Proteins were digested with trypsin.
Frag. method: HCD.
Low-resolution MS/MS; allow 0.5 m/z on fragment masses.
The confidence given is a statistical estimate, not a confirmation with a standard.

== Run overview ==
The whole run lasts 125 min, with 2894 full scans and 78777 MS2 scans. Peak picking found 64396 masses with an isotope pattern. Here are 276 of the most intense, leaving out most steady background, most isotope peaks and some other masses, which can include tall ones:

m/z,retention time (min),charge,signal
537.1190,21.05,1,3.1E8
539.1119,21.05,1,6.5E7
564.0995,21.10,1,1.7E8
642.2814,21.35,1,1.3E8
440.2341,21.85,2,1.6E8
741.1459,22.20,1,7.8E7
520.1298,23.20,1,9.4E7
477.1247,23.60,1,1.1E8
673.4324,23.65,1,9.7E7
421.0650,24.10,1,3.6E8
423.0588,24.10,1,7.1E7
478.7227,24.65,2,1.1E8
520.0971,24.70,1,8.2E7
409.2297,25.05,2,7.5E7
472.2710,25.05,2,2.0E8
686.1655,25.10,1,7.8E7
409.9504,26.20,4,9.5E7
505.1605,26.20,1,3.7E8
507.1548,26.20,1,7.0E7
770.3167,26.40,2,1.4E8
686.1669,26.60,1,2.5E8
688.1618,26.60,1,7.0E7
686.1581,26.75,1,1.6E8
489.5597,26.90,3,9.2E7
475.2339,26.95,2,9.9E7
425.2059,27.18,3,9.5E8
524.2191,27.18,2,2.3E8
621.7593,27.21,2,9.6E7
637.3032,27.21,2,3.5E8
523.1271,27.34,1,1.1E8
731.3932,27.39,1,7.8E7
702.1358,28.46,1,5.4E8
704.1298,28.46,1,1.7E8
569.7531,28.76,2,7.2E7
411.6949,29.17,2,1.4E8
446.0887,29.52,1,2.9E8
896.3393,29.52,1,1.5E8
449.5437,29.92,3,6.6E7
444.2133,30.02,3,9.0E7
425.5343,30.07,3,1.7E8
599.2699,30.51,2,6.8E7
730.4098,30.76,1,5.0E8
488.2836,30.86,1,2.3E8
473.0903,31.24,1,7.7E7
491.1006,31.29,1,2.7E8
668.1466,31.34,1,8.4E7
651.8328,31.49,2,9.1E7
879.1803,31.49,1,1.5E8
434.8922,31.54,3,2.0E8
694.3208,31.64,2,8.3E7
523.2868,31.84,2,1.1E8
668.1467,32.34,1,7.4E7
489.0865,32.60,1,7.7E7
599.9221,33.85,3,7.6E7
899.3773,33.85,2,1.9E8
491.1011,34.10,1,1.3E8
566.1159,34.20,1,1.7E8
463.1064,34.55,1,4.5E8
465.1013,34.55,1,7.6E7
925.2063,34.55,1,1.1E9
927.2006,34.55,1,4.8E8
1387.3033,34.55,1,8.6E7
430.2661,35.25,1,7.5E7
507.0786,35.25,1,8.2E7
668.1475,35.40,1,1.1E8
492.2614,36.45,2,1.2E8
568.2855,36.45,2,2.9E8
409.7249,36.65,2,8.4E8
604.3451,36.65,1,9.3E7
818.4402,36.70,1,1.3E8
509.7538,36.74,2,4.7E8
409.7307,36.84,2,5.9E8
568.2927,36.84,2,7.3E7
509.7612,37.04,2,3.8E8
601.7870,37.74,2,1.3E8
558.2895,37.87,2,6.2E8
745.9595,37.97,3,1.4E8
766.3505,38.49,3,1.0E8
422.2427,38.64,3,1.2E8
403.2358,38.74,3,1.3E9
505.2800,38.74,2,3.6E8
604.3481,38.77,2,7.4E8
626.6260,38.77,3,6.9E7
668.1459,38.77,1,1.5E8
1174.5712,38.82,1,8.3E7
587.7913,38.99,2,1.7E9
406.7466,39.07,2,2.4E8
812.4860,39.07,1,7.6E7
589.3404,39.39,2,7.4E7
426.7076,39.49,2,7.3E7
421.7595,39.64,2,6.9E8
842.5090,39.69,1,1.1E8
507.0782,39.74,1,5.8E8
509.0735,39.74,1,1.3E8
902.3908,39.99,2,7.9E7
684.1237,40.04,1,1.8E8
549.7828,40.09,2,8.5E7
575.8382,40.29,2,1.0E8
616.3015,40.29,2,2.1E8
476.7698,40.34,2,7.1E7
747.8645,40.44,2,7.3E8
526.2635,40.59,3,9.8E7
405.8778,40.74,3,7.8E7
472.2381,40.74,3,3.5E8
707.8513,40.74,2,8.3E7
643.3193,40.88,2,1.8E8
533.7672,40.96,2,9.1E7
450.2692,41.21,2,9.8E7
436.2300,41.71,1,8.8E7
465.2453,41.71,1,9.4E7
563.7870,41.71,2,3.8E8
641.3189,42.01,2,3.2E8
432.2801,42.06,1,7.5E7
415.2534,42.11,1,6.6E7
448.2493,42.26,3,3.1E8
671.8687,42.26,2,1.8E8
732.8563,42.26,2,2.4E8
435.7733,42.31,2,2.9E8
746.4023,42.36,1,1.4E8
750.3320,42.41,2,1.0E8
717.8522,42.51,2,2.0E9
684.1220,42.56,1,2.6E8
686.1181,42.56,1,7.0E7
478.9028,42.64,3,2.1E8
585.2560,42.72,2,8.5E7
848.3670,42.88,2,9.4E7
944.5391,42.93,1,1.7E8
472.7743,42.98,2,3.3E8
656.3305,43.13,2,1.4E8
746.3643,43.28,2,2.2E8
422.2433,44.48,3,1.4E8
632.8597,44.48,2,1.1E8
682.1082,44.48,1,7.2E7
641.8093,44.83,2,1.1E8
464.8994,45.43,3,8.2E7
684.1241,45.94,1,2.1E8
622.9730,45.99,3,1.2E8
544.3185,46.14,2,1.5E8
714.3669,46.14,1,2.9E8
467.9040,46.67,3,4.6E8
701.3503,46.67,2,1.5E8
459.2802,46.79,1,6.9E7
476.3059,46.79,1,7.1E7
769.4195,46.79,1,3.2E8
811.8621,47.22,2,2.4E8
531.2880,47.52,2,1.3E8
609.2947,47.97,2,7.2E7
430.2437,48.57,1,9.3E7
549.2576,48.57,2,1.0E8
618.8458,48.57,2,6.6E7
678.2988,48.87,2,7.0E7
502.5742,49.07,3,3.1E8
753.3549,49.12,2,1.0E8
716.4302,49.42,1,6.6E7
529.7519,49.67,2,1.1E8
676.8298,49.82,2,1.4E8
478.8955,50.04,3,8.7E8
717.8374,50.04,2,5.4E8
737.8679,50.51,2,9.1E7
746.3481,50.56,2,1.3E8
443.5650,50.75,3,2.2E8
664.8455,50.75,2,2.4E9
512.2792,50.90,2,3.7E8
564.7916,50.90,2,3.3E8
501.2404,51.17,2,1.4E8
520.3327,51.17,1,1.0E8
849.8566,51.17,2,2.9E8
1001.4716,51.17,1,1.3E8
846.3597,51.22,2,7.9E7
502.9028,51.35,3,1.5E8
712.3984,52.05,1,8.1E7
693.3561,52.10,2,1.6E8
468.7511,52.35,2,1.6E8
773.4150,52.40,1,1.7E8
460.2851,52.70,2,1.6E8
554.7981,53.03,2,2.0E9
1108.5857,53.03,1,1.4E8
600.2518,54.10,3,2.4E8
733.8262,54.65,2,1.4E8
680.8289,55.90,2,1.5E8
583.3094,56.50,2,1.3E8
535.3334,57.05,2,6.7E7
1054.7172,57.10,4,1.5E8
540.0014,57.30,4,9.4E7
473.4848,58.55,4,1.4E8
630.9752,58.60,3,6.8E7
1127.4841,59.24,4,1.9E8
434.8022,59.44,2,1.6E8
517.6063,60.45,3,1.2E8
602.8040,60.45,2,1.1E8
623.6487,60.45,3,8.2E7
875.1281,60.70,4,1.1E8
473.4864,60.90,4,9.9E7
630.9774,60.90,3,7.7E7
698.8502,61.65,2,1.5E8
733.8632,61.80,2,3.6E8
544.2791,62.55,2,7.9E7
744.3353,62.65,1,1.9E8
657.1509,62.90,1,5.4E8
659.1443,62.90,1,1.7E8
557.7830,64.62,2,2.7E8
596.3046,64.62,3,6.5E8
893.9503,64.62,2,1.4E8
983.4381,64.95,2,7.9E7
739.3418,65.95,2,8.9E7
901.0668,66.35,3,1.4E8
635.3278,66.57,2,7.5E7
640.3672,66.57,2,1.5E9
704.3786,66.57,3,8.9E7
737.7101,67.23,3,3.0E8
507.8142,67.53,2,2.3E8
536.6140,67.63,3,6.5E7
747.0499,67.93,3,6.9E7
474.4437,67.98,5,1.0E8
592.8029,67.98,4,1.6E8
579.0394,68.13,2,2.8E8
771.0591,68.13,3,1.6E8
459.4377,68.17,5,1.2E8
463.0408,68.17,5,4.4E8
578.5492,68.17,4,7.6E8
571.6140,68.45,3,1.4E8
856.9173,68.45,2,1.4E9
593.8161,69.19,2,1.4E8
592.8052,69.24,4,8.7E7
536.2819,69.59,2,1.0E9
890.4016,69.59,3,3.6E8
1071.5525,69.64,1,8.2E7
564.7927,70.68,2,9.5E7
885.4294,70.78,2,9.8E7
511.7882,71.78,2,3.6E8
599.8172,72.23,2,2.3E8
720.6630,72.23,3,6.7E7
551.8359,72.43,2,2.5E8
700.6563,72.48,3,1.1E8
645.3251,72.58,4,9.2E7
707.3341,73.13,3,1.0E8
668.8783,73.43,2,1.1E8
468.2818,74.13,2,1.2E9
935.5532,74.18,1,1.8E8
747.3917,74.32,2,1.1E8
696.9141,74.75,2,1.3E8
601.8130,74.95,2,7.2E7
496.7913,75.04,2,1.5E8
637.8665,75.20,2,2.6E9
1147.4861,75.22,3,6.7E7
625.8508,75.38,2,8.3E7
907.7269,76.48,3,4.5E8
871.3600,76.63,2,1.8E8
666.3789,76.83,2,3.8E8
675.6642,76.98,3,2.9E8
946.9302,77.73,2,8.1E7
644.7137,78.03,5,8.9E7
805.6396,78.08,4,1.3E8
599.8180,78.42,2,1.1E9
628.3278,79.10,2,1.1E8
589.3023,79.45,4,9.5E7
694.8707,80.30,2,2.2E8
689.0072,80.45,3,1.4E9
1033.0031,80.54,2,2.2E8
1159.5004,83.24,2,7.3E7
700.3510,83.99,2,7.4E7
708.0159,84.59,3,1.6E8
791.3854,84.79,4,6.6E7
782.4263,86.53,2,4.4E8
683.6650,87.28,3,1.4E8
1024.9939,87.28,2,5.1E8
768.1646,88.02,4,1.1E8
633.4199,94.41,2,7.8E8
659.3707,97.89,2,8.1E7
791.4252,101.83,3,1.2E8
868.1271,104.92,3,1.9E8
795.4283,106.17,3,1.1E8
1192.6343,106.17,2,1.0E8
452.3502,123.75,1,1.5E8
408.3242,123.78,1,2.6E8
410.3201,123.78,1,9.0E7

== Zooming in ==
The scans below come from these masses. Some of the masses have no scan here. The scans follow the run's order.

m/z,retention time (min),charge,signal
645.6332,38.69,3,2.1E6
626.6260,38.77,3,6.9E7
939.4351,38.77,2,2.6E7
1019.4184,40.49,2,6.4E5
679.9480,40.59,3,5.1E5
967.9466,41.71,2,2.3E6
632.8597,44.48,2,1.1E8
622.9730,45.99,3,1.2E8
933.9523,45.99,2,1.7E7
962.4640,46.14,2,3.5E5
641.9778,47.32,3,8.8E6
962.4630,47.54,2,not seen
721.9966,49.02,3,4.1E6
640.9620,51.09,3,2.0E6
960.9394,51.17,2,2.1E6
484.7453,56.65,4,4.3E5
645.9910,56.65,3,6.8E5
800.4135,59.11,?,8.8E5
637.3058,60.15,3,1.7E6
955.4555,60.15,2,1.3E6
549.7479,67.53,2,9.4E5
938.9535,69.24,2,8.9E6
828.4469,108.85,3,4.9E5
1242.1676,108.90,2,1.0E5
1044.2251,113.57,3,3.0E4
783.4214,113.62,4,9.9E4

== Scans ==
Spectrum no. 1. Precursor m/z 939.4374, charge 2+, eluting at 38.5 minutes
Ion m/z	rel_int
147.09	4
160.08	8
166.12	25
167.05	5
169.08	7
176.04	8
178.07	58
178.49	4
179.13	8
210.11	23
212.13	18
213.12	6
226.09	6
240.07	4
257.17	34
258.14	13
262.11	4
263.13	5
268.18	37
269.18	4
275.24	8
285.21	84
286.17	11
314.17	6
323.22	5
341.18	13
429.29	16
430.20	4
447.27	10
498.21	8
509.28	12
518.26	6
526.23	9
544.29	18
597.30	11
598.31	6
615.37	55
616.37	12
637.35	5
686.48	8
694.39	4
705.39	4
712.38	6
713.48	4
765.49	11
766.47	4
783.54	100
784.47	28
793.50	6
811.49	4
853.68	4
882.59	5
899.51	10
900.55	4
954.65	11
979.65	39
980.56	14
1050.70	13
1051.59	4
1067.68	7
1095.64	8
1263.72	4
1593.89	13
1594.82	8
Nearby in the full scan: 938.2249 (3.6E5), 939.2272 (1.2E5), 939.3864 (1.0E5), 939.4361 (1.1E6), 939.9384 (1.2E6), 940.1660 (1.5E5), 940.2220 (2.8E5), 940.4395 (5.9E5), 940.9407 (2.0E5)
Sequence: FHPDTDDAPVPAPAGDQK (prob. 0.99)
Peak assignments: 147.09 -> y1+, 257.17 -> a2+, 275.24 -> y2+, 285.21 -> b2+, 429.29 -> y4-H2O+, 430.20 -> y4-H2O+ isotope, 447.27 -> y4+, 518.26 -> y5+, 526.23 -> y11++, 615.37 -> y6+, 616.37 -> y6+ isotope, 686.48 -> y7+, 765.49 -> y8-H2O+, 783.54 -> y8+, 784.47 -> y8+ isotope, 882.59 -> y9+, 899.51 -> b8+, 900.55 -> b8+ isotope, 979.65 -> y10+, 980.56 -> y10+ isotope, 1050.70 -> y11+, 1051.59 -> y11+ isotope, 1067.68 -> a10+, 1095.64 -> b10+, 1593.89 -> y16+, 1594.82 -> y16+ isotope

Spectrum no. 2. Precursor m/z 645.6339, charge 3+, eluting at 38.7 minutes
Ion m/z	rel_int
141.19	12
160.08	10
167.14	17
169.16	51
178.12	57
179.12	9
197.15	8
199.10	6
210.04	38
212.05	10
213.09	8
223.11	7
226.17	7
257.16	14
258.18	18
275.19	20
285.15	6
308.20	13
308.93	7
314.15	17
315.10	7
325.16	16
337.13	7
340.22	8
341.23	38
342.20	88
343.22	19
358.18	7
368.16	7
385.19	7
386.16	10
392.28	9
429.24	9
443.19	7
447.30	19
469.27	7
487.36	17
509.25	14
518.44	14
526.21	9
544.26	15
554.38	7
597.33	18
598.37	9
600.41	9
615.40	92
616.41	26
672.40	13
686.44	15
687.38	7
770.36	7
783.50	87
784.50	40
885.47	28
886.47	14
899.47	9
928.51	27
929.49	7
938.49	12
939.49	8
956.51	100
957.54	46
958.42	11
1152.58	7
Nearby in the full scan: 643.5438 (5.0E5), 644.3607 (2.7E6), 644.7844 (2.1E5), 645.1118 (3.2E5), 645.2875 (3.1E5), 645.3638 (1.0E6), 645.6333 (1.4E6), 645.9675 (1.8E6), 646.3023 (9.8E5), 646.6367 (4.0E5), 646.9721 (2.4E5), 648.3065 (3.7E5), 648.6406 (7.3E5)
Compared with scan 1, this peptide measures about 57.02 Da heavier. The peaks in common include that scan's y2+, y4+, y6+, y7+, y8+ and y11++. Shifted by that mass: that scan's b2+ to 342.20, b8+ to 956.51, b10+ to 1152.58.
Sequence: FH[Carbamidomethyl]PDTDDAPVPAPAGDQK (prob. 0.50) / [Carbamidomethyl]-FHPDTDDAPVPAPAGDQK (prob. 0.20)
Peak assignments (best match): 257.16 -> y2-H2O+, 258.18 -> y2-NH3+, 275.19 -> y2+, 308.20 -> y6++, 314.15 -> a2+, 342.20 -> b2+, 392.28 -> y8++, 429.24 -> y4-H2O+, 443.19 -> b7++, 447.30 -> y4+, 518.44 -> y5+ or b9-H2O++, 526.21 -> y11++, 554.38 -> b4+, 597.33 -> y6-H2O+, 615.40 -> y6+, 616.41 -> y6+ isotope, 686.44 -> y7+, 687.38 -> y7+ isotope, 770.36 -> b6+, 783.50 -> y8+, 784.50 -> y8+ isotope, 885.47 -> b7+ or y17-H2O++, 928.51 -> a8+, 938.49 -> b8-H2O+, 939.49 -> b8-H2O+ isotope, 956.51 -> b8+, 957.54 -> b8+ isotope, 1152.58 -> b10+

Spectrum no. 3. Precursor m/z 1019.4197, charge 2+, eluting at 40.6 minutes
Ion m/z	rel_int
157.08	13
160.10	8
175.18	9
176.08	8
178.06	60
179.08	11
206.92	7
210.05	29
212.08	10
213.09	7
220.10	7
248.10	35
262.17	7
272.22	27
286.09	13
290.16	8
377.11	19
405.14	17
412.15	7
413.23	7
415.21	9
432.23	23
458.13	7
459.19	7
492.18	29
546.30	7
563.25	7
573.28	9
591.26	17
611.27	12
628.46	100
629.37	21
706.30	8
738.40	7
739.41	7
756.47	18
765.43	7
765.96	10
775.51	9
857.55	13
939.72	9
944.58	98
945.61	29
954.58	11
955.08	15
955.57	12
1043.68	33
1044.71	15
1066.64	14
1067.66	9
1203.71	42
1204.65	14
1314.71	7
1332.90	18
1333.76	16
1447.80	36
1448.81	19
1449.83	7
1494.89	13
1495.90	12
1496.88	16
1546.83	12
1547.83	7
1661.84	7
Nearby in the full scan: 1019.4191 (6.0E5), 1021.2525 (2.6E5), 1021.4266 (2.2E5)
Sequence: SC[Carbamidomethyl]EDVDEC[Carbamidomethyl]VSTQPVC[Carbamidomethyl]PR (prob. 0.99)
Peak assignments: 157.08 -> y1-H2O+, 175.18 -> y1+, 220.10 -> a2+, 248.10 -> b2+, 272.22 -> y2+, 377.11 -> b3+, 415.21 -> y3-NH3+, 432.23 -> y3+, 492.18 -> b4+, 563.25 -> a5+, 573.28 -> b5-H2O+, 591.26 -> b5+, 611.27 -> y5-NH3+, 628.46 -> y5+, 629.37 -> y5+ isotope, 706.30 -> b6+, 738.40 -> y6-H2O+, 756.47 -> y6+, 857.55 -> y7+, 944.58 -> y8+, 945.61 -> y8+ isotope, 1043.68 -> y9+, 1044.71 -> y9+ isotope, 1203.71 -> y10+, 1204.65 -> y10+ isotope, 1314.71 -> y11-H2O+, 1332.90 -> y11+, 1333.76 -> y11+ isotope, 1447.80 -> y12+, 1448.81 -> y12+ isotope, 1546.83 -> y13+, 1547.83 -> y13+ isotope, 1661.84 -> y14+

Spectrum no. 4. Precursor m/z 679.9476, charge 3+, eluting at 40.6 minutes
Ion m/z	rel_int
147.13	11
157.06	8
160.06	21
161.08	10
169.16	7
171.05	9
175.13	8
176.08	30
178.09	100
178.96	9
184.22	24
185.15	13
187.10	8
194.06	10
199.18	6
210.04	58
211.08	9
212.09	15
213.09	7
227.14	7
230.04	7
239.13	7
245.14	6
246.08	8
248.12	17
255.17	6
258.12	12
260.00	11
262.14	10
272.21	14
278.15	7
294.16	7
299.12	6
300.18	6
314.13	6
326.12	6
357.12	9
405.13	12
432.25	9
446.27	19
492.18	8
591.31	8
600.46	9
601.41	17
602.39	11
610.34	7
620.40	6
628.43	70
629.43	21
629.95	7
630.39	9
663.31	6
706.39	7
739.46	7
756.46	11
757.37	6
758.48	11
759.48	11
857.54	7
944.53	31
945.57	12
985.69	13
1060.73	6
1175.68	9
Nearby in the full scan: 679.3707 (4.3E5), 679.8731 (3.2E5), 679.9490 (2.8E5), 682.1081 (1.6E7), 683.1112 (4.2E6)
The same neutral mass as scan 3, in a different charge state and at about the same time. The peaks in common include scan 3's b6+, y1+, y2+, y3+, y5+, y6+, y7+ and y8+.
Sequence: SC[Carbamidomethyl]EDVDEC[Carbamidomethyl]VSTQPVC[Carbamidomethyl]PR (prob. 0.99)
Peak assignments: 175.13 -> y1+, 230.04 -> b2-H2O+, 248.12 -> b2+, 255.17 -> y2-NH3+, 272.21 -> y2+, 432.25 -> y3+, 492.18 -> b4+, 591.31 -> b5+, 610.34 -> y5-H2O+, 628.43 -> y5+, 629.43 -> y5+ isotope, 706.39 -> b6+, 739.46 -> y6-NH3+, 756.46 -> y6+, 757.37 -> y6+ isotope, 857.54 -> y7+, 944.53 -> y8+, 945.57 -> y8+ isotope

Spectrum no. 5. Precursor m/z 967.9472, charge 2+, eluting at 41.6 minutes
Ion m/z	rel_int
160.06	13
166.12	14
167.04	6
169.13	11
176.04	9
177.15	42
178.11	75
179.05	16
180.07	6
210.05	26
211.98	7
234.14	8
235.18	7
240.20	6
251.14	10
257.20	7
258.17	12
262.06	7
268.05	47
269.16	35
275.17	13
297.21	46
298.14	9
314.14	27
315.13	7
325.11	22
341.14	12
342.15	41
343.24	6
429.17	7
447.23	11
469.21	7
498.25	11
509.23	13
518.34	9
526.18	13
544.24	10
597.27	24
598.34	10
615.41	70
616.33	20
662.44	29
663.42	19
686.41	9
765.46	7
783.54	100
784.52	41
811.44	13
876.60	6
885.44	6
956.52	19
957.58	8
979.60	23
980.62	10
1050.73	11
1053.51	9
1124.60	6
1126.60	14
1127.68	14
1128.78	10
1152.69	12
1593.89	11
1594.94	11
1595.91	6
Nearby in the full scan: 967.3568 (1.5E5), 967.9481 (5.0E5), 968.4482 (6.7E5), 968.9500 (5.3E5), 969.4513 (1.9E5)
Sequence: FH[Carbamidomethyl]PDTDDAPVPAPAGDQK (prob. 0.45) / [Carbamidomethyl]-FHPDTDDAPVPAPAGDQK (prob. 0.30)
Peak assignments (best match): 257.20 -> y2-H2O+, 258.17 -> y2-NH3+, 275.17 -> y2+, 314.14 -> a2+, 342.15 -> b2+, 429.17 -> y4-H2O+, 447.23 -> y4+, 518.34 -> y5+, 526.18 -> a4+ or y11++, 597.27 -> y6-H2O+, 598.34 -> y6-H2O+ isotope, 615.41 -> y6+, 616.33 -> y6+ isotope, 686.41 -> y7+, 765.46 -> y8-H2O+, 783.54 -> y8+, 784.52 -> y8+ isotope, 885.44 -> b7+, 956.52 -> b8+, 957.58 -> b8+ isotope, 979.60 -> y10+, 980.62 -> y10+ isotope, 1050.73 -> y11+, 1053.51 -> b9+, 1124.60 -> a10+, 1152.69 -> b10+, 1593.89 -> y16+, 1594.94 -> y16+ isotope

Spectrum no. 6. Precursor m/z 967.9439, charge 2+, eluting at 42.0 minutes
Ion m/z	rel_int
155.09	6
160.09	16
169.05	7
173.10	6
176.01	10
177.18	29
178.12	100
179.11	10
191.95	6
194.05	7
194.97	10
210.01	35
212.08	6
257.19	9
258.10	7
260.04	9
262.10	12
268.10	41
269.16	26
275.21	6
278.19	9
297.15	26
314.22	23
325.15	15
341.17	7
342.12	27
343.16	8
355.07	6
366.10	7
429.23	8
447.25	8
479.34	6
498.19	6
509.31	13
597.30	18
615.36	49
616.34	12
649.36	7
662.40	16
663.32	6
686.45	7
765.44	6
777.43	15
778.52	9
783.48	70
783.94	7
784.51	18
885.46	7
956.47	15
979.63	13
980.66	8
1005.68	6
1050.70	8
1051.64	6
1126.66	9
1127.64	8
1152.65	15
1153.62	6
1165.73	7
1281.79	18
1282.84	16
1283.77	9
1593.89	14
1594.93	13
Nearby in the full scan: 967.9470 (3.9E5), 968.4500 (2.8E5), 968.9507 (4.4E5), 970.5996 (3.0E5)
Sequence: FH[Carbamidomethyl]PDTDDAPVPAPAGDQK (prob. 0.40) / [Carbamidomethyl]-FHPDTDDAPVPAPAGDQK (prob. 0.30)
Peak assignments (best match): 257.19 -> y2-H2O+, 275.21 -> y2+, 314.22 -> a2+, 342.12 -> b2+, 429.23 -> y4-H2O+, 447.25 -> y4+, 597.30 -> y6-H2O+, 615.36 -> y6+, 616.34 -> y6+ isotope, 686.45 -> y7+, 765.44 -> y8-H2O+, 783.48 -> y8+, 885.46 -> b7+, 956.47 -> b8+, 979.63 -> y10+, 980.66 -> y10+ isotope, 1050.70 -> y11+, 1051.64 -> y11+ isotope, 1152.65 -> b10+, 1153.62 -> b10+ isotope, 1165.73 -> y12+, 1593.89 -> y16+, 1594.93 -> y16+ isotope

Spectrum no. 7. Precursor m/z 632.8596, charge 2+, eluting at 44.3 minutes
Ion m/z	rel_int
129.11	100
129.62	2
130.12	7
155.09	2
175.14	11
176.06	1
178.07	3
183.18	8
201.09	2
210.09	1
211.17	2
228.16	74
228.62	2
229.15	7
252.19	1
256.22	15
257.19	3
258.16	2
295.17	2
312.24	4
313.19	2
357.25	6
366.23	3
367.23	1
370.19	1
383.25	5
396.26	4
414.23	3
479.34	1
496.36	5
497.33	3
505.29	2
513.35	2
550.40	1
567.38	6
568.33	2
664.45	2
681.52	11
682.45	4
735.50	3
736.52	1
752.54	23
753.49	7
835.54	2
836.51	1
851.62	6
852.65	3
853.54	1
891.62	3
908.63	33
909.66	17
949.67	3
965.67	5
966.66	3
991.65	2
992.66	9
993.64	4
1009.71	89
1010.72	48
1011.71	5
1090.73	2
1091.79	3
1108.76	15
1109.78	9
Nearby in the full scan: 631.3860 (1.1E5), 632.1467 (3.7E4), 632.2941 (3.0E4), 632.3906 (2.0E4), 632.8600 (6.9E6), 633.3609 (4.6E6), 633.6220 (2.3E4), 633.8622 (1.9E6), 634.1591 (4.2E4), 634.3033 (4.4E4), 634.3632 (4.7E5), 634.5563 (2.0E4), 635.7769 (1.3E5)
Sequence: RVATTAPAAPGPR (prob. 0.55) / KVEGVYTNARK (prob. 0.15)
Peak assignments (best match): 129.11 -> a1+, 175.14 -> y1+, 228.16 -> a2+, 256.22 -> b2+, 312.24 -> y3-NH3+, 908.63 -> a10+, 965.67 -> a11+, 991.65 -> y11-H2O+, 992.66 -> y11-NH3+, 1009.71 -> y11+, 1010.72 -> y11+ isotope, 1091.79 -> y12-NH3+, 1108.76 -> y12+, 1109.78 -> y12+ isotope

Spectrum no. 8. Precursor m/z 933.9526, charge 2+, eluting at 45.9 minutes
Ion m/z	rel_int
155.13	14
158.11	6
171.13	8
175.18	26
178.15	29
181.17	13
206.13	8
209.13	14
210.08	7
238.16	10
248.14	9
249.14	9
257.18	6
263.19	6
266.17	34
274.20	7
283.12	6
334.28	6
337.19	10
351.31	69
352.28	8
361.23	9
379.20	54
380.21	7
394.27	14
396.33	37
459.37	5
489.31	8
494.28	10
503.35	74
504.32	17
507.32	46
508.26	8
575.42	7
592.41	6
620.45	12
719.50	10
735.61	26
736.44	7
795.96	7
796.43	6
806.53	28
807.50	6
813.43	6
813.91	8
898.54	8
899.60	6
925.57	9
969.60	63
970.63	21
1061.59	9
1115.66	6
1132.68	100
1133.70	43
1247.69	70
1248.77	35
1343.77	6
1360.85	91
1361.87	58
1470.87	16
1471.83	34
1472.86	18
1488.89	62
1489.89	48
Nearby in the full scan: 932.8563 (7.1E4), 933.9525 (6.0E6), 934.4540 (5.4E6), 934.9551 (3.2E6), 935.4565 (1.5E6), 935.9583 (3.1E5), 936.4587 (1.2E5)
Sequence: LGAHQLDYYSTDTQVR (prob. 0.99)
Peak assignments: 158.11 -> y1-NH3+, 171.13 -> b2+, 175.18 -> y1+, 257.18 -> y2-NH3+, 274.20 -> y2+, 351.31 -> a4+, 361.23 -> b4-H2O+, 379.20 -> b4+, 380.21 -> b4+ isotope, 489.31 -> b5-H2O+, 503.35 -> y4+, 504.32 -> y4+ isotope, 507.32 -> b5+, 508.26 -> b5+ isotope, 592.41 -> a6+, 620.45 -> b6+, 719.50 -> y6+, 735.61 -> b7+, 736.44 -> b7+ isotope, 806.53 -> y7+, 807.50 -> y7+ isotope, 813.43 -> y13++, 898.54 -> b8+, 899.60 -> b8+ isotope, 969.60 -> y8+, 970.63 -> y8+ isotope, 1061.59 -> b9+, 1115.66 -> y9-NH3+, 1132.68 -> y9+, 1133.70 -> y9+ isotope, 1247.69 -> y10+, 1248.77 -> y10+ isotope, 1343.77 -> y11-NH3+, 1360.85 -> y11+, 1361.87 -> y11+ isotope, 1470.87 -> y12-H2O+, 1488.89 -> y12+, 1489.89 -> y12+ isotope

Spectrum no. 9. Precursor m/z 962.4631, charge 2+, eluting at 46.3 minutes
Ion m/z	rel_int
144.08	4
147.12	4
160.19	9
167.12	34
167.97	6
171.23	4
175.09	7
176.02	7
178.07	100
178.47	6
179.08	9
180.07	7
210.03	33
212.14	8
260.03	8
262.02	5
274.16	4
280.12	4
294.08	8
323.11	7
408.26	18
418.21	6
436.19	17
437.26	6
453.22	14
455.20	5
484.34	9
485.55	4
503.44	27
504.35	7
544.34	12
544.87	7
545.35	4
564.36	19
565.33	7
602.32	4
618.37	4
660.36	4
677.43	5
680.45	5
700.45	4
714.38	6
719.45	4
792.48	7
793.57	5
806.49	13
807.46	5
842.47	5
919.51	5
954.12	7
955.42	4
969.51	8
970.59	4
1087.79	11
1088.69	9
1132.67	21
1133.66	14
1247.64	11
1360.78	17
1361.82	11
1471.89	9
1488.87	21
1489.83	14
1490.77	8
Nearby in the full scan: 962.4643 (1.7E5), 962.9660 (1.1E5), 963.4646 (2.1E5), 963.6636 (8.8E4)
Sequence: [Carbamidomethyl]-LGAHQLDYYSTDTQVR (prob. 0.40) / LGAH[Carbamidomethyl]QLDYYSTDTQVR (prob. 0.35)
Peak assignments (best match): 171.23 -> b1+, 175.09 -> y1+, 210.03 -> b2-H2O+, 274.16 -> y2+, 408.26 -> a4+, 418.21 -> b4-H2O+, 436.19 -> b4+, 437.26 -> b4+ isotope, 503.44 -> y4+, 504.35 -> y4+ isotope, 564.36 -> b5+, 565.33 -> b5+ isotope, 618.37 -> y5+, 660.36 -> b6-NH3+, 677.43 -> b6+, 719.45 -> y6+, 792.48 -> b7+, 806.49 -> y7+, 807.46 -> y7+ isotope, 955.42 -> b8+, 969.51 -> y8+, 970.59 -> y8+ isotope, 1132.67 -> y9+, 1133.66 -> y9+ isotope, 1247.64 -> y10+, 1360.78 -> y11+, 1361.82 -> y11+ isotope, 1471.89 -> y12-NH3+, 1488.87 -> y12+, 1489.83 -> y12+ isotope

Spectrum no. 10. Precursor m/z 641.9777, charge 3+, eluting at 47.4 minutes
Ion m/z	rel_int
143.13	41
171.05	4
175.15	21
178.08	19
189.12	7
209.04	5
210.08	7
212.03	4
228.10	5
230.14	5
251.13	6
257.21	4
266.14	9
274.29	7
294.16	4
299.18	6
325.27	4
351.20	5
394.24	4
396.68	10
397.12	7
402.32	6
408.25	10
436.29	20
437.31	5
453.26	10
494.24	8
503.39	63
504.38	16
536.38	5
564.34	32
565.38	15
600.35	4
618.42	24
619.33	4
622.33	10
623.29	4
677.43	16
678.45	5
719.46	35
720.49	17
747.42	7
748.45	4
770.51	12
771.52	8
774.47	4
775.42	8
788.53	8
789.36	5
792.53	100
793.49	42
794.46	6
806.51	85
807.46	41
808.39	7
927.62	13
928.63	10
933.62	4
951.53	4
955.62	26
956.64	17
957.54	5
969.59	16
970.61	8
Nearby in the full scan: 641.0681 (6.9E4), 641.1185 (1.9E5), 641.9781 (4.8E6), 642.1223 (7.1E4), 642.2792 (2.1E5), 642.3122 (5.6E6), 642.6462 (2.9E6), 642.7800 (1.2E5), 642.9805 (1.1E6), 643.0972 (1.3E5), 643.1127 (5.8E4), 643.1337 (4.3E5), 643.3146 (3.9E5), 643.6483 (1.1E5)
Relative to scan 8, this peptide measures about 57.02 Da heavier. Recurring here: that scan's y1+, y2+, y4+, y6+, y7+ and y8+. Shifted by that mass: scan 8's b2+ to 228.10, b4+ to 436.29, b5+ to 564.34, b6+ to 677.43, b7+ to 792.53.
Sequence: [Carbamidomethyl]-LGAHQLDYYSTDTQVR (prob. 0.85)
Peak assignments: 143.13 -> a1+, 175.15 -> y1+, 228.10 -> b2+, 257.21 -> y2-NH3+, 274.29 -> y2+, 299.18 -> b3+, 402.32 -> y3+, 436.29 -> b4+, 437.31 -> b4+ isotope, 503.39 -> y4+, 504.38 -> y4+ isotope, 564.34 -> b5+, 565.38 -> b5+ isotope, 600.35 -> y5-H2O+, 618.42 -> y5+, 619.33 -> y5+ isotope, 677.43 -> b6+, 678.45 -> b6+ isotope, 719.46 -> y6+, 720.49 -> y6+ isotope, 774.47 -> b7-H2O+, 775.42 -> b7-NH3+, 788.53 -> y7-H2O+, 789.36 -> y7-H2O+ isotope, 792.53 -> b7+, 793.49 -> b7+ isotope, 806.51 -> y7+, 807.46 -> y7+ isotope, 951.53 -> y8-H2O+, 955.62 -> b8+, 956.64 -> b8+ isotope, 969.59 -> y8+, 970.61 -> y8+ isotope

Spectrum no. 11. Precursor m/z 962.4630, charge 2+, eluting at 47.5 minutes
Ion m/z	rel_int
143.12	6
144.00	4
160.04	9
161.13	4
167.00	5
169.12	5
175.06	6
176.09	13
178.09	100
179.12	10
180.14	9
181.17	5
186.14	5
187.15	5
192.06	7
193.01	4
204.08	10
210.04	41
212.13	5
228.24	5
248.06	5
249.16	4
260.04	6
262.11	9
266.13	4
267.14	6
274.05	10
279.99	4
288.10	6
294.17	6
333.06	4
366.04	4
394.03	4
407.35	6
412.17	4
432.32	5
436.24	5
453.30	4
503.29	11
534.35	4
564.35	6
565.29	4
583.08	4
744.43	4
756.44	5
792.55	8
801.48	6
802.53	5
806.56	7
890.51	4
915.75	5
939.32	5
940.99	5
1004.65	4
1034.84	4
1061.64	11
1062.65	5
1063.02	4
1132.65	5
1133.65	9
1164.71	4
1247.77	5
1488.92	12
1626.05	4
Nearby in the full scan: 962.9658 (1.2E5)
Same neutral mass as scan 10, in a different charge state and at about the same time. The peaks in common include scan 10's b2+, b4+, b5+, b7+, y1+, y2+, y4+ and y7+.
Sequence: [Carbamidomethyl]-LGAHQLDYYSTDTQVR (prob. 0.65) / LGAH[Carbamidomethyl]QLDYYSTDTQVR (prob. 0.05)
Peak assignments (best match): 143.12 -> a1+, 175.06 -> y1+, 210.04 -> b2-H2O+, 228.24 -> b2+, 274.05 -> y2+, 436.24 -> b4+, 503.29 -> y4+, 564.35 -> b5+, 792.55 -> b7+, 806.56 -> y7+, 1132.65 -> y9+, 1247.77 -> y10+, 1488.92 -> y12+

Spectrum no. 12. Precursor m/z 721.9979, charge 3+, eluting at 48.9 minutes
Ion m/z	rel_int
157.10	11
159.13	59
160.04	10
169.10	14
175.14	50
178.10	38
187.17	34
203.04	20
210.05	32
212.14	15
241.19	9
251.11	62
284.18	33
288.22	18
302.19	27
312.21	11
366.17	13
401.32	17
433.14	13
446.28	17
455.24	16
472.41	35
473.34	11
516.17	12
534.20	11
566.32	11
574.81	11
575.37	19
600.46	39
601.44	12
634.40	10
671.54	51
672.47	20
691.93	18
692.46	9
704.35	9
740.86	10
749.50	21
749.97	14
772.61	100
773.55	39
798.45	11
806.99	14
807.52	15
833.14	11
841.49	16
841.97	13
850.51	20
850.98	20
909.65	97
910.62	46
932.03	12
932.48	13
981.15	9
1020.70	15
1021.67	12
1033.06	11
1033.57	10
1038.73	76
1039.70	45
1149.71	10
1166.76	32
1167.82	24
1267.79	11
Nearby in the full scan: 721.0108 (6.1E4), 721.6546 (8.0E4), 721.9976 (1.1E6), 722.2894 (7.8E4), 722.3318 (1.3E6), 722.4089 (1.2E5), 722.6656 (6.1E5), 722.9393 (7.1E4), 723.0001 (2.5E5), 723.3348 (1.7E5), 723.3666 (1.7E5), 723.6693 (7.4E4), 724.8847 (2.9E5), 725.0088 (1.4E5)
Sequence: VSDYSDDDTQEHTAQALLR (prob. 0.99)
Peak assignments: 159.13 -> a2+, 169.10 -> b2-H2O+, 175.14 -> y1+, 187.17 -> b2+, 284.18 -> b3-H2O+, 288.22 -> y2+, 302.19 -> b3+, 401.32 -> y3+, 472.41 -> y4+, 473.34 -> y4+ isotope, 600.46 -> y5+, 601.44 -> y5+ isotope, 634.40 -> y11++, 671.54 -> y6+, 672.47 -> y6+ isotope, 691.93 -> y12++, 749.50 -> y13++, 772.61 -> y7+, 773.55 -> y7+ isotope, 806.99 -> y14++, 841.49 -> y15-H2O++, 850.51 -> y15++, 909.65 -> y8+, 910.62 -> y8+ isotope, 932.03 -> y16++, 1033.06 -> y18++, 1038.73 -> y9+, 1039.70 -> y9+ isotope, 1149.71 -> y10-NH3+, 1166.76 -> y10+, 1167.82 -> y10+ isotope, 1267.79 -> y11+

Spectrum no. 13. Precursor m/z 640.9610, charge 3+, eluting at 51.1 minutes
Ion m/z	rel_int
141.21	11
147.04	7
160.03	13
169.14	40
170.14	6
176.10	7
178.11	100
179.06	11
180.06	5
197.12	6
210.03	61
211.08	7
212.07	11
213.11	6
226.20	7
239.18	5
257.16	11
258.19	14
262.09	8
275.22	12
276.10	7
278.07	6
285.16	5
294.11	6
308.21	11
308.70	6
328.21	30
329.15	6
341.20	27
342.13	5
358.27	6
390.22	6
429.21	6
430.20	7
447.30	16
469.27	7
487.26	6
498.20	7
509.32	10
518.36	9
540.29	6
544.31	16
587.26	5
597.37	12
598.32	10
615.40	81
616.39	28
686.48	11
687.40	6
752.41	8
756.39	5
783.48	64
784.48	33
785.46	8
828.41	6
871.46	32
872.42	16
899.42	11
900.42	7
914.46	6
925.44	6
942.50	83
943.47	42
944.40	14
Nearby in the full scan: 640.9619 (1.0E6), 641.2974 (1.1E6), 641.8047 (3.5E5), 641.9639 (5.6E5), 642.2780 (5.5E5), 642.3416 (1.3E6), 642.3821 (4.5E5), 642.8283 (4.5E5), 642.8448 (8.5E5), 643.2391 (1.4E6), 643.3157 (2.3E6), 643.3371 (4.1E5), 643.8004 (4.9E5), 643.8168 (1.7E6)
Against scan 1, the neutral mass is about 43.00 Da heavier. Recurring here: scan 1's y2+, y4+, y5+, y6+, y7+ and y8+. Shifted by that mass: that scan's b2+ to 328.21, b8+ to 942.50.
Sequence: [Carbamyl]-FHPDTDDAPVPAPAGDQK (prob. 0.85)
Peak assignments: 257.16 -> y2-H2O+, 258.19 -> y2-NH3+, 275.22 -> y2+, 308.21 -> y6++, 328.21 -> b2+, 390.22 -> y3+, 429.21 -> y4-H2O+, 447.30 -> y4+, 518.36 -> y5+, 540.29 -> b4+, 597.37 -> y6-H2O+, 615.40 -> y6+, 616.39 -> y6+ isotope, 686.48 -> y7+, 687.40 -> y7+ isotope, 756.39 -> b6+, 783.48 -> y8+, 784.48 -> y8+ isotope, 871.46 -> b7+, 872.42 -> b7+ isotope, 914.46 -> a8+, 942.50 -> b8+, 943.47 -> b8+ isotope

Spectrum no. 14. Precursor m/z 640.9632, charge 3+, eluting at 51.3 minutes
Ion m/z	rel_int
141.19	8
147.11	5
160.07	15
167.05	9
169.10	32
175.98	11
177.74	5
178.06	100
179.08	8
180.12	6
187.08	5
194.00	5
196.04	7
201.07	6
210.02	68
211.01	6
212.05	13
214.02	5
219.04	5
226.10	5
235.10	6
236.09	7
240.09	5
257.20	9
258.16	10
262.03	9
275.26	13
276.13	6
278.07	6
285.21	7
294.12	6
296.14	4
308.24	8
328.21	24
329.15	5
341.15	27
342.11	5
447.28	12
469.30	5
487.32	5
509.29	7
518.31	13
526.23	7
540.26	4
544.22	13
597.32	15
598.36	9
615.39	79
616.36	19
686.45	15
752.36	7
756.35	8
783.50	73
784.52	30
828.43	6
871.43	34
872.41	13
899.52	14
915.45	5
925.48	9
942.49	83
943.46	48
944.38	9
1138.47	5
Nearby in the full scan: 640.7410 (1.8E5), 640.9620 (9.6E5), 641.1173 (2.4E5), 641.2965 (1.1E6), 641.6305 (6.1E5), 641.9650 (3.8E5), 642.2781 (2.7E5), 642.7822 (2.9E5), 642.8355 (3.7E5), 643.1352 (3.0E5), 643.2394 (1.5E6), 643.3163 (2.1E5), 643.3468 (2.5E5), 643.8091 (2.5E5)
The same precursor as scan 13 and at about the same time. Shared peaks include that scan's b8+, y2+, y4+, y5+, y6+, y6++, y7+ and y8+.
Sequence: [Carbamyl]-FHPDTDDAPVPAPAGDQK (prob. 0.80)
Peak assignments: 147.11 -> y1+, 257.20 -> y2-H2O+, 258.16 -> y2-NH3+, 275.26 -> y2+, 308.24 -> y6++, 328.21 -> b2+, 447.28 -> y4+, 518.31 -> y5+, 540.26 -> b4+, 597.32 -> y6-H2O+, 615.39 -> y6+, 616.36 -> y6+ isotope, 686.45 -> y7+, 756.35 -> b6+, 783.50 -> y8+, 784.52 -> y8+ isotope, 871.43 -> b7+, 872.41 -> b7+ isotope, 942.49 -> b8+, 943.46 -> b8+ isotope, 1138.47 -> b10+

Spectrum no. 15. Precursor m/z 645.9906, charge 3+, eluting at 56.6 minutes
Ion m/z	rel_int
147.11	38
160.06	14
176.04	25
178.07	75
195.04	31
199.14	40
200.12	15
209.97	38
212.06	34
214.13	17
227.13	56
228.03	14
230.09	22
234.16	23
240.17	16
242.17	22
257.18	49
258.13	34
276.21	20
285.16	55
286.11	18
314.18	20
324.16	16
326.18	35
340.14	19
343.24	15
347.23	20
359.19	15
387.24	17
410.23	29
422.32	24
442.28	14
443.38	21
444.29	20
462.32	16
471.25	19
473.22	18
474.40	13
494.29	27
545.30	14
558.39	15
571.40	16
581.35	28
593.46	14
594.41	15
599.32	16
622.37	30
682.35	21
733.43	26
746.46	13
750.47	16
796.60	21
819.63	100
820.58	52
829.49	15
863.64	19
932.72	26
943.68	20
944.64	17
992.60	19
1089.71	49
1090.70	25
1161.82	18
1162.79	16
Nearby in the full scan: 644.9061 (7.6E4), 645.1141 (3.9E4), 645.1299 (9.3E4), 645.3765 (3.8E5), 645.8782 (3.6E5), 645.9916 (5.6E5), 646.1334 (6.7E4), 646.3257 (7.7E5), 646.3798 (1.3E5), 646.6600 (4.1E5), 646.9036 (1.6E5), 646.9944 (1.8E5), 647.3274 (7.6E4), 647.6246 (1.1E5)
Sequence: HFGKEFTPELQAEFQK (prob. 0.99)
Peak assignments: 147.11 -> y1+, 257.18 -> a2+ or y2-H2O+, 276.21 -> y4++, 285.16 -> b2+, 314.18 -> a3+, 324.16 -> b3-H2O+, 422.32 -> y3+, 442.28 -> a4+, 545.30 -> y9++, 581.35 -> b5-H2O+, 599.32 -> b5+, 622.37 -> y5+, 733.43 -> y6-NH3+, 746.46 -> b6+, 750.47 -> y6+, 829.49 -> b7-H2O+, 863.64 -> y7+, 992.60 -> y8+, 1089.71 -> y9+, 1090.70 -> y9+ isotope

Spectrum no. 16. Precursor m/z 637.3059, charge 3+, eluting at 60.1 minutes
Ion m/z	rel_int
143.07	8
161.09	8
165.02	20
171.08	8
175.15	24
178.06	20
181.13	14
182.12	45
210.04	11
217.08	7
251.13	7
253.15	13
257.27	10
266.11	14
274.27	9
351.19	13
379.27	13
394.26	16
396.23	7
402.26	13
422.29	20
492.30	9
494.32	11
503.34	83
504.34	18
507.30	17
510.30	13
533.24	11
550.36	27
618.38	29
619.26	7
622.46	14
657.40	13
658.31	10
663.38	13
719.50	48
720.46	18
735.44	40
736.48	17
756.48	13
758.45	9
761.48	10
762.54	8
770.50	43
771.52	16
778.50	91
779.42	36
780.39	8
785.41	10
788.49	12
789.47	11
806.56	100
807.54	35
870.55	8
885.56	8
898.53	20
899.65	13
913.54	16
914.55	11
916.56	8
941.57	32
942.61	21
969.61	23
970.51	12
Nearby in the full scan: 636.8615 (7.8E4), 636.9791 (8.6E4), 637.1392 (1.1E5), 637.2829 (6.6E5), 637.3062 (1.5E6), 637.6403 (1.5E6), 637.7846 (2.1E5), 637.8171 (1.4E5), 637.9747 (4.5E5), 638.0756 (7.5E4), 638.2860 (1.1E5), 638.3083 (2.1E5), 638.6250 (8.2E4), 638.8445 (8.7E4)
Sequence: no reliable match

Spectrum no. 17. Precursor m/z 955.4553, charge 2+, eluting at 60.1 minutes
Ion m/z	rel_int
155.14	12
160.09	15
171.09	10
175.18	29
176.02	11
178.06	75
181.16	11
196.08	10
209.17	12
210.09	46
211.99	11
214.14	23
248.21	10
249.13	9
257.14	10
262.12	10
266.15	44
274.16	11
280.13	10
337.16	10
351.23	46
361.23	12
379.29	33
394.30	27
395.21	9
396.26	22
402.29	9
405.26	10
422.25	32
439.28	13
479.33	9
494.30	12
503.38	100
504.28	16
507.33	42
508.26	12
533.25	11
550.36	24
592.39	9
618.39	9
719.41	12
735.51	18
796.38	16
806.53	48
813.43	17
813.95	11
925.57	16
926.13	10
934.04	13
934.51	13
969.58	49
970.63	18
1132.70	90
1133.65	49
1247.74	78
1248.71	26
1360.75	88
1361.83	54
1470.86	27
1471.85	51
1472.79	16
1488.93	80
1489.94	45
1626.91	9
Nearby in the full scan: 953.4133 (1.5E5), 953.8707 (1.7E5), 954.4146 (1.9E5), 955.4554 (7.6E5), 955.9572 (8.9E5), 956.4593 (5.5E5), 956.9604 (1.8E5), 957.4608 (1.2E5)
Against scan 10, the neutral mass is about 14.02 Da lighter. Shared peaks include scan 10's y1+, y2+, y3+, y4+, y5+, y6+, y7+ and y8+. Moved by the same mass: scan 10's b2+ to 214.14, b4+ to 422.25, b5+ to 550.36.
Sequence: [Carbamyl]-LGAHQLDYYSTDTQVR (prob. 0.85)
Peak assignments: 175.18 -> y1+, 214.14 -> b2+, 257.14 -> a3+ or y2-NH3+, 274.16 -> y2+, 394.30 -> a4+, 402.29 -> y3+, 405.26 -> b4-NH3+, 422.25 -> b4+, 503.38 -> y4+, 504.28 -> y4+ isotope, 533.25 -> b5-NH3+, 550.36 -> b5+, 618.39 -> y5+, 719.41 -> y6+, 806.53 -> y7+, 813.43 -> y13++, 969.58 -> y8+, 970.63 -> y8+ isotope, 1132.70 -> y9+, 1133.65 -> y9+ isotope, 1247.74 -> y10+, 1248.71 -> y10+ isotope, 1360.75 -> y11+, 1361.83 -> y11+ isotope, 1470.86 -> y12-H2O+, 1488.93 -> y12+, 1489.94 -> y12+ isotope

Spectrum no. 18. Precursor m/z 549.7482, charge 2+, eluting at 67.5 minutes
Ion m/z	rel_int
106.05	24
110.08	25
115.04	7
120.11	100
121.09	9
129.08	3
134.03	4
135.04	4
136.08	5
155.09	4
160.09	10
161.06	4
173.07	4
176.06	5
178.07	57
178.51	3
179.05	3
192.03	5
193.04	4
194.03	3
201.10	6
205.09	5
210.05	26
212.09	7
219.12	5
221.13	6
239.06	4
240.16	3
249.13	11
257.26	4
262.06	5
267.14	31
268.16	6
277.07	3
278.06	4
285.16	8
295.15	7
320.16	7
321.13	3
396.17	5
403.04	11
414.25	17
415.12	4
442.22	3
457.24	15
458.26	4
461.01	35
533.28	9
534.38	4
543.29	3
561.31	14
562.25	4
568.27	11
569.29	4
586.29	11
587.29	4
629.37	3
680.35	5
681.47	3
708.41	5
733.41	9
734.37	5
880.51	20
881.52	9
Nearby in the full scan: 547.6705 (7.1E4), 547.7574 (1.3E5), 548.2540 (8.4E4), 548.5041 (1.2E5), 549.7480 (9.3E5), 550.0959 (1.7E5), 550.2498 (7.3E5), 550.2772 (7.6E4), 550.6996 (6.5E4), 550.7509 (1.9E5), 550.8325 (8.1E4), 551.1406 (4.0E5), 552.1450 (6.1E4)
Sequence: FFEHFGDLS (prob. 0.98)
Peak assignments: 106.05 -> y1+, 110.08 -> Imm-H, 201.10 -> y2-H2O+, 219.12 -> y2+, 267.14 -> a2+, 277.07 -> b2-H2O+, 295.15 -> b2+, 396.17 -> a3+, 403.04 -> y7++, 533.28 -> a4+, 543.29 -> b4-H2O+, 561.31 -> b4+, 562.25 -> b4+ isotope, 708.41 -> b5+, 880.51 -> b7+, 881.52 -> b7+ isotope

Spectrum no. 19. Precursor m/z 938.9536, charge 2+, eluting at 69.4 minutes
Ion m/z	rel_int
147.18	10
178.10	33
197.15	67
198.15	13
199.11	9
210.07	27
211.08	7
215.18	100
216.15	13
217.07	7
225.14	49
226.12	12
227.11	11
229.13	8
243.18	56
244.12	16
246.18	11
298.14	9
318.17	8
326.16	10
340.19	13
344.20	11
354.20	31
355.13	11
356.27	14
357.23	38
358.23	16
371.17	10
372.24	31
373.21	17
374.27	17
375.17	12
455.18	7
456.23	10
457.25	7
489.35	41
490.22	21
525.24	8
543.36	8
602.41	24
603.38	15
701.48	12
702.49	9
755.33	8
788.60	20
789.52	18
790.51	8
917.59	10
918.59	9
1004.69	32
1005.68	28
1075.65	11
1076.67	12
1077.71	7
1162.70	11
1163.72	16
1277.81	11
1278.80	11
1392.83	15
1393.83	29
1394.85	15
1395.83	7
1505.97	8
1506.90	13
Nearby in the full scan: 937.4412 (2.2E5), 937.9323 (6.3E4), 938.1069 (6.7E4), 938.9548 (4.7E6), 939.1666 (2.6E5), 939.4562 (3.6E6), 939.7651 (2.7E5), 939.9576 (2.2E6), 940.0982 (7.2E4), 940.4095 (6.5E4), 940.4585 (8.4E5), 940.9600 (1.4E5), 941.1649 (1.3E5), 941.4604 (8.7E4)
Sequence: ELEIDDSASESVLDQVK (prob. 0.99)
Peak assignments: 147.18 -> y1+, 215.18 -> a2+, 225.14 -> b2-H2O+, 229.13 -> y2-NH3+, 243.18 -> b2+, 246.18 -> y2+, 344.20 -> a3+, 354.20 -> b3-H2O+, 355.13 -> b3-H2O+ isotope, 356.27 -> y3-H2O+, 357.23 -> y3-NH3+, 372.24 -> b3+, 374.27 -> y3+, 489.35 -> y4+, 602.41 -> y5+, 701.48 -> y6+, 788.60 -> y7+, 917.59 -> y8+, 1004.69 -> y9+, 1075.65 -> y10+, 1162.70 -> y11+, 1277.81 -> y12+, 1278.80 -> y12+ isotope, 1392.83 -> y13+, 1505.97 -> y14+

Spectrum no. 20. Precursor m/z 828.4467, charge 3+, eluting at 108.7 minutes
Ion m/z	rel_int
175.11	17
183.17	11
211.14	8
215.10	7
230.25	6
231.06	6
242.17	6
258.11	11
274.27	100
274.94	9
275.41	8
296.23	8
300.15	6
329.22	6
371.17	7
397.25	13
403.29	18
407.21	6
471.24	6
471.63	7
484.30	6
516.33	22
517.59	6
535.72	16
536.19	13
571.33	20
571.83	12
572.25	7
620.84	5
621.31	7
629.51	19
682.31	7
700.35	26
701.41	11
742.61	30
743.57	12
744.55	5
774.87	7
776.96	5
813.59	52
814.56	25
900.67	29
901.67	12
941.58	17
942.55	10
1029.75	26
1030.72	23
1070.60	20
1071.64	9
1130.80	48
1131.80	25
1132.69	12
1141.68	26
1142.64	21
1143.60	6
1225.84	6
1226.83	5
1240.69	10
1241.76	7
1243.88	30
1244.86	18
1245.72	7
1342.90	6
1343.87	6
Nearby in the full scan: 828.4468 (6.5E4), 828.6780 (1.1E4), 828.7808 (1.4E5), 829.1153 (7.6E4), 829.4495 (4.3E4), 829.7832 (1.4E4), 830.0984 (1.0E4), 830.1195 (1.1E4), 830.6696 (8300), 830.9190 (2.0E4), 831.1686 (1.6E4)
Sequence: PLADSSELQEAVLTESALLLEVR (prob. 0.99)
Peak assignments: 175.11 -> y1+, 183.17 -> a2+, 211.14 -> b2+, 274.27 -> y2+, 397.25 -> b4+, 403.29 -> y3+, 484.30 -> b5+, 516.33 -> y4+, 571.33 -> b6+, 620.84 -> b12++, 629.51 -> y5+, 682.31 -> b7-H2O+, 700.35 -> b7+, 701.41 -> b7+ isotope, 742.61 -> y6+, 743.57 -> y6+ isotope, 813.59 -> y7+, 814.56 -> y7+ isotope, 900.67 -> y8+, 901.67 -> y8+ isotope, 941.58 -> b9+, 942.55 -> b9+ isotope, 1029.75 -> y9+, 1070.60 -> b10+, 1071.64 -> b10+ isotope, 1130.80 -> y10+, 1131.80 -> y10+ isotope, 1141.68 -> b11+, 1142.64 -> b11+ isotope, 1225.84 -> y11-H2O+, 1240.69 -> b12+, 1241.76 -> b12+ isotope, 1243.88 -> y11+, 1244.86 -> y11+ isotope, 1342.90 -> y12+, 1343.87 -> y12+ isotope

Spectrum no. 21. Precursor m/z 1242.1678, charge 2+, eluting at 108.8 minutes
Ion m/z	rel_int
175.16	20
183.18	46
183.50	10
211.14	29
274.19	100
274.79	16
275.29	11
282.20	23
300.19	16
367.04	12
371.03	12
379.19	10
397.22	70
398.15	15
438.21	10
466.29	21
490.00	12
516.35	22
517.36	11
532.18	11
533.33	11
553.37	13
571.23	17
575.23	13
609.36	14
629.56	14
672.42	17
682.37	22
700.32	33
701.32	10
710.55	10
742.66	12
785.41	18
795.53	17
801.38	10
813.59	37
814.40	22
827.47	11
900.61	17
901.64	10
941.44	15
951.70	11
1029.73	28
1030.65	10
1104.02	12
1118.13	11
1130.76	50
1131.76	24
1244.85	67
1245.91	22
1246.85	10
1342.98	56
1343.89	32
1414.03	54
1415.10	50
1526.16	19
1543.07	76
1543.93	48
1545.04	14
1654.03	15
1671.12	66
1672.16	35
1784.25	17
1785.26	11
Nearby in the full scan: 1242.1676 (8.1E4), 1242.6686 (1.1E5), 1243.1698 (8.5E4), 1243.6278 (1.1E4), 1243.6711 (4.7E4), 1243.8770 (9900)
Same neutral mass as scan 20, in a different charge state and at about the same time. The peaks in common include scan 20's y2+, y4+, y5+, y6+, y8+, y9+, y10+ and y12+.
Sequence: PLADSSELQEAVLTESALLLEVR (prob. 0.99)
Peak assignments: 175.16 -> y1+, 183.18 -> a2+, 211.14 -> b2+, 274.19 -> y2+, 282.20 -> b3+, 379.19 -> b4-H2O+, 397.22 -> b4+, 398.15 -> b4+ isotope, 466.29 -> b5-H2O+, 516.35 -> y4+, 553.37 -> b6-H2O+, 571.23 -> b6+, 629.56 -> y5+, 672.42 -> a7+, 682.37 -> b7-H2O+, 700.32 -> b7+, 701.32 -> b7+ isotope, 742.66 -> y6+, 785.41 -> a8+, 795.53 -> b8-H2O+ or y7-H2O+, 813.59 -> y7+ or b8+, 900.61 -> y8+, 901.64 -> y8+ isotope, 941.44 -> b9+, 1029.73 -> y9+, 1030.65 -> y9+ isotope, 1130.76 -> y10+, 1131.76 -> y10+ isotope, 1342.98 -> y12+, 1343.89 -> y12+ isotope, 1414.03 -> y13+, 1415.10 -> y13+ isotope, 1543.07 -> y14+, 1543.93 -> y14+ isotope, 1654.03 -> y15-NH3+ or b16-NH3+, 1671.12 -> y15+, 1672.16 -> y15+ isotope, 1784.25 -> y16+, 1785.26 -> y16+ isotope

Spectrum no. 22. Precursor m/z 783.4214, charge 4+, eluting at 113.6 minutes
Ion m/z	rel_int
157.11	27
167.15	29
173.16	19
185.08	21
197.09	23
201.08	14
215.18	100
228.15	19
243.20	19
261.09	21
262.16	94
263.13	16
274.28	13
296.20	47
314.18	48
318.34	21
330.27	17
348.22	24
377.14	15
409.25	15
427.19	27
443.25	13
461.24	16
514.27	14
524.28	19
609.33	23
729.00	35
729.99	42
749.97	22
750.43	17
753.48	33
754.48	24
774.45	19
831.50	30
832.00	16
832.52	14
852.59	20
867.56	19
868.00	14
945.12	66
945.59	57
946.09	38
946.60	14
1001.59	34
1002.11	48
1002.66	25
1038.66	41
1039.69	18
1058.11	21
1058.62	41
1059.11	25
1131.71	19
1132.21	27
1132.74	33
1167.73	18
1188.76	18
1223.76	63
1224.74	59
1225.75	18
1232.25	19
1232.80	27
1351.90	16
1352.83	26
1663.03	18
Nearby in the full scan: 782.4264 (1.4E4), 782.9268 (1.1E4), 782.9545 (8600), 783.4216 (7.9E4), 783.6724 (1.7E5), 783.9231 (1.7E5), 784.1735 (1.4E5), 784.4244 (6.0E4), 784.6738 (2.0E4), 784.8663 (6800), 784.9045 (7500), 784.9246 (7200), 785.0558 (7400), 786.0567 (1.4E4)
Sequence: ELPSEISIFLLGVAYFKGQWVTKFDSR (prob. 0.99)
Peak assignments: 157.11 -> y1-H2O+, 215.18 -> a2+, 243.20 -> b2+, 262.16 -> y2+, 377.14 -> y3+, 409.25 -> b4-H2O+, 427.19 -> b4+, 524.28 -> y4+, 749.97 -> y12++, 753.48 -> y6+, 831.50 -> y13++, 852.59 -> y7+, 945.12 -> y16++, 1001.59 -> y17++ or y26+++, 1038.66 -> y8+, 1039.69 -> y8+ isotope, 1058.11 -> y18++, 1223.76 -> y10+, 1224.74 -> y10+ isotope, 1351.90 -> y11+, 1352.83 -> y23++

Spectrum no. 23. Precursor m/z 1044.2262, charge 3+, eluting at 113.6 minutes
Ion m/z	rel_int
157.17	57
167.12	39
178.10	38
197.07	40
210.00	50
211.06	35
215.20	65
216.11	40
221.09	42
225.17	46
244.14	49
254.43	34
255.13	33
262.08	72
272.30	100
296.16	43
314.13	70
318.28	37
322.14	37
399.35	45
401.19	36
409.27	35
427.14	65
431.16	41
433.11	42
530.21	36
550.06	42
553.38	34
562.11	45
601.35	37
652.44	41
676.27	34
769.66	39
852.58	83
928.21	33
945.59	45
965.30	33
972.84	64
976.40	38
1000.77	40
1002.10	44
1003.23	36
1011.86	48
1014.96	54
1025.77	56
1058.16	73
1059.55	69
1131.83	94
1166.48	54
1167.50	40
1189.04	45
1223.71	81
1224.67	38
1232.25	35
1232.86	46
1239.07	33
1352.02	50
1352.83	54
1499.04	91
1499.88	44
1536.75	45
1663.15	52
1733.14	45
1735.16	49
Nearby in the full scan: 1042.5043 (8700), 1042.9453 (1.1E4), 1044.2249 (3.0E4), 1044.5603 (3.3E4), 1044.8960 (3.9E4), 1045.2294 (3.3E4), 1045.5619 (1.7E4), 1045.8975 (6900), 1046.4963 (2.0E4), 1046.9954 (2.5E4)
The same neutral mass as scan 22, in a different charge state and at about the same time. The peaks in common include scan 22's y2+, y7+, y10+, y11+, y18++ and y23++.
Sequence: ELPSEISIFLLGVAYFKGQWVTKFDSR (prob. 0.90)
Peak assignments: 157.17 -> y1-H2O+, 215.20 -> a2+, 262.08 -> y2+, 427.14 -> b4+ or y7++, 652.44 -> y5+, 852.58 -> y7+, 1058.16 -> y18++, 1131.83 -> y19++, 1166.48 -> y9+, 1167.50 -> y9+ isotope, 1223.71 -> y10+, 1224.67 -> y10+ isotope, 1352.02 -> y11+, 1352.83 -> y23++, 1499.04 -> y12+, 1499.88 -> y12+ isotope, 1733.14 -> y14+

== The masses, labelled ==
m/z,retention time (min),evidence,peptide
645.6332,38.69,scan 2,FH[Carbamidomethyl]PDTDDAPVPAPAGDQK (uncertain)
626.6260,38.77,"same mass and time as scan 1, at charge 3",FHPDTDDAPVPAPAGDQK
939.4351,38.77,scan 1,FHPDTDDAPVPAPAGDQK
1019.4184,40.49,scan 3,SC[Carbamidomethyl]EDVDEC[Carbamidomethyl]VSTQPVC[Carbamidomethyl]PR
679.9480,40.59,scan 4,SC[Carbamidomethyl]EDVDEC[Carbamidomethyl]VSTQPVC[Carbamidomethyl]PR
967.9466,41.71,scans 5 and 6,FH[Carbamidomethyl]PDTDDAPVPAPAGDQK (only a guess)
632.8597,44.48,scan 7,RVATTAPAAPGPR (uncertain)
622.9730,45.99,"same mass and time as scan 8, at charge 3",LGAHQLDYYSTDTQVR
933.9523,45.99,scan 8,LGAHQLDYYSTDTQVR
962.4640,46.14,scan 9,[Carbamidomethyl]-LGAHQLDYYSTDTQVR (only a guess)
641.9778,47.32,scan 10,[Carbamidomethyl]-LGAHQLDYYSTDTQVR
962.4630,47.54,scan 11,[Carbamidomethyl]-LGAHQLDYYSTDTQVR (uncertain)
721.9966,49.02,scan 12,VSDYSDDDTQEHTAQALLR
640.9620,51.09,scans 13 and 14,[Carbamyl]-FHPDTDDAPVPAPAGDQK
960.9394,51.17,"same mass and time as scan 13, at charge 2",[Carbamyl]-FHPDTDDAPVPAPAGDQK
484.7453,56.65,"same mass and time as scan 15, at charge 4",HFGKEFTPELQAEFQK
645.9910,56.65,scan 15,HFGKEFTPELQAEFQK
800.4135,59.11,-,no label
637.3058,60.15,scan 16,no label
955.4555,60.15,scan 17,[Carbamyl]-LGAHQLDYYSTDTQVR
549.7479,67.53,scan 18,FFEHFGDLS
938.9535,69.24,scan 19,ELEIDDSASESVLDQVK
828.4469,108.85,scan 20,PLADSSELQEAVLTESALLLEVR
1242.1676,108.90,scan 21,PLADSSELQEAVLTESALLLEVR
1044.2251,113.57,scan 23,ELPSEISIFLLGVAYFKGQWVTKFDSR
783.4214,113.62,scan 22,ELPSEISIFLLGVAYFKGQWVTKFDSR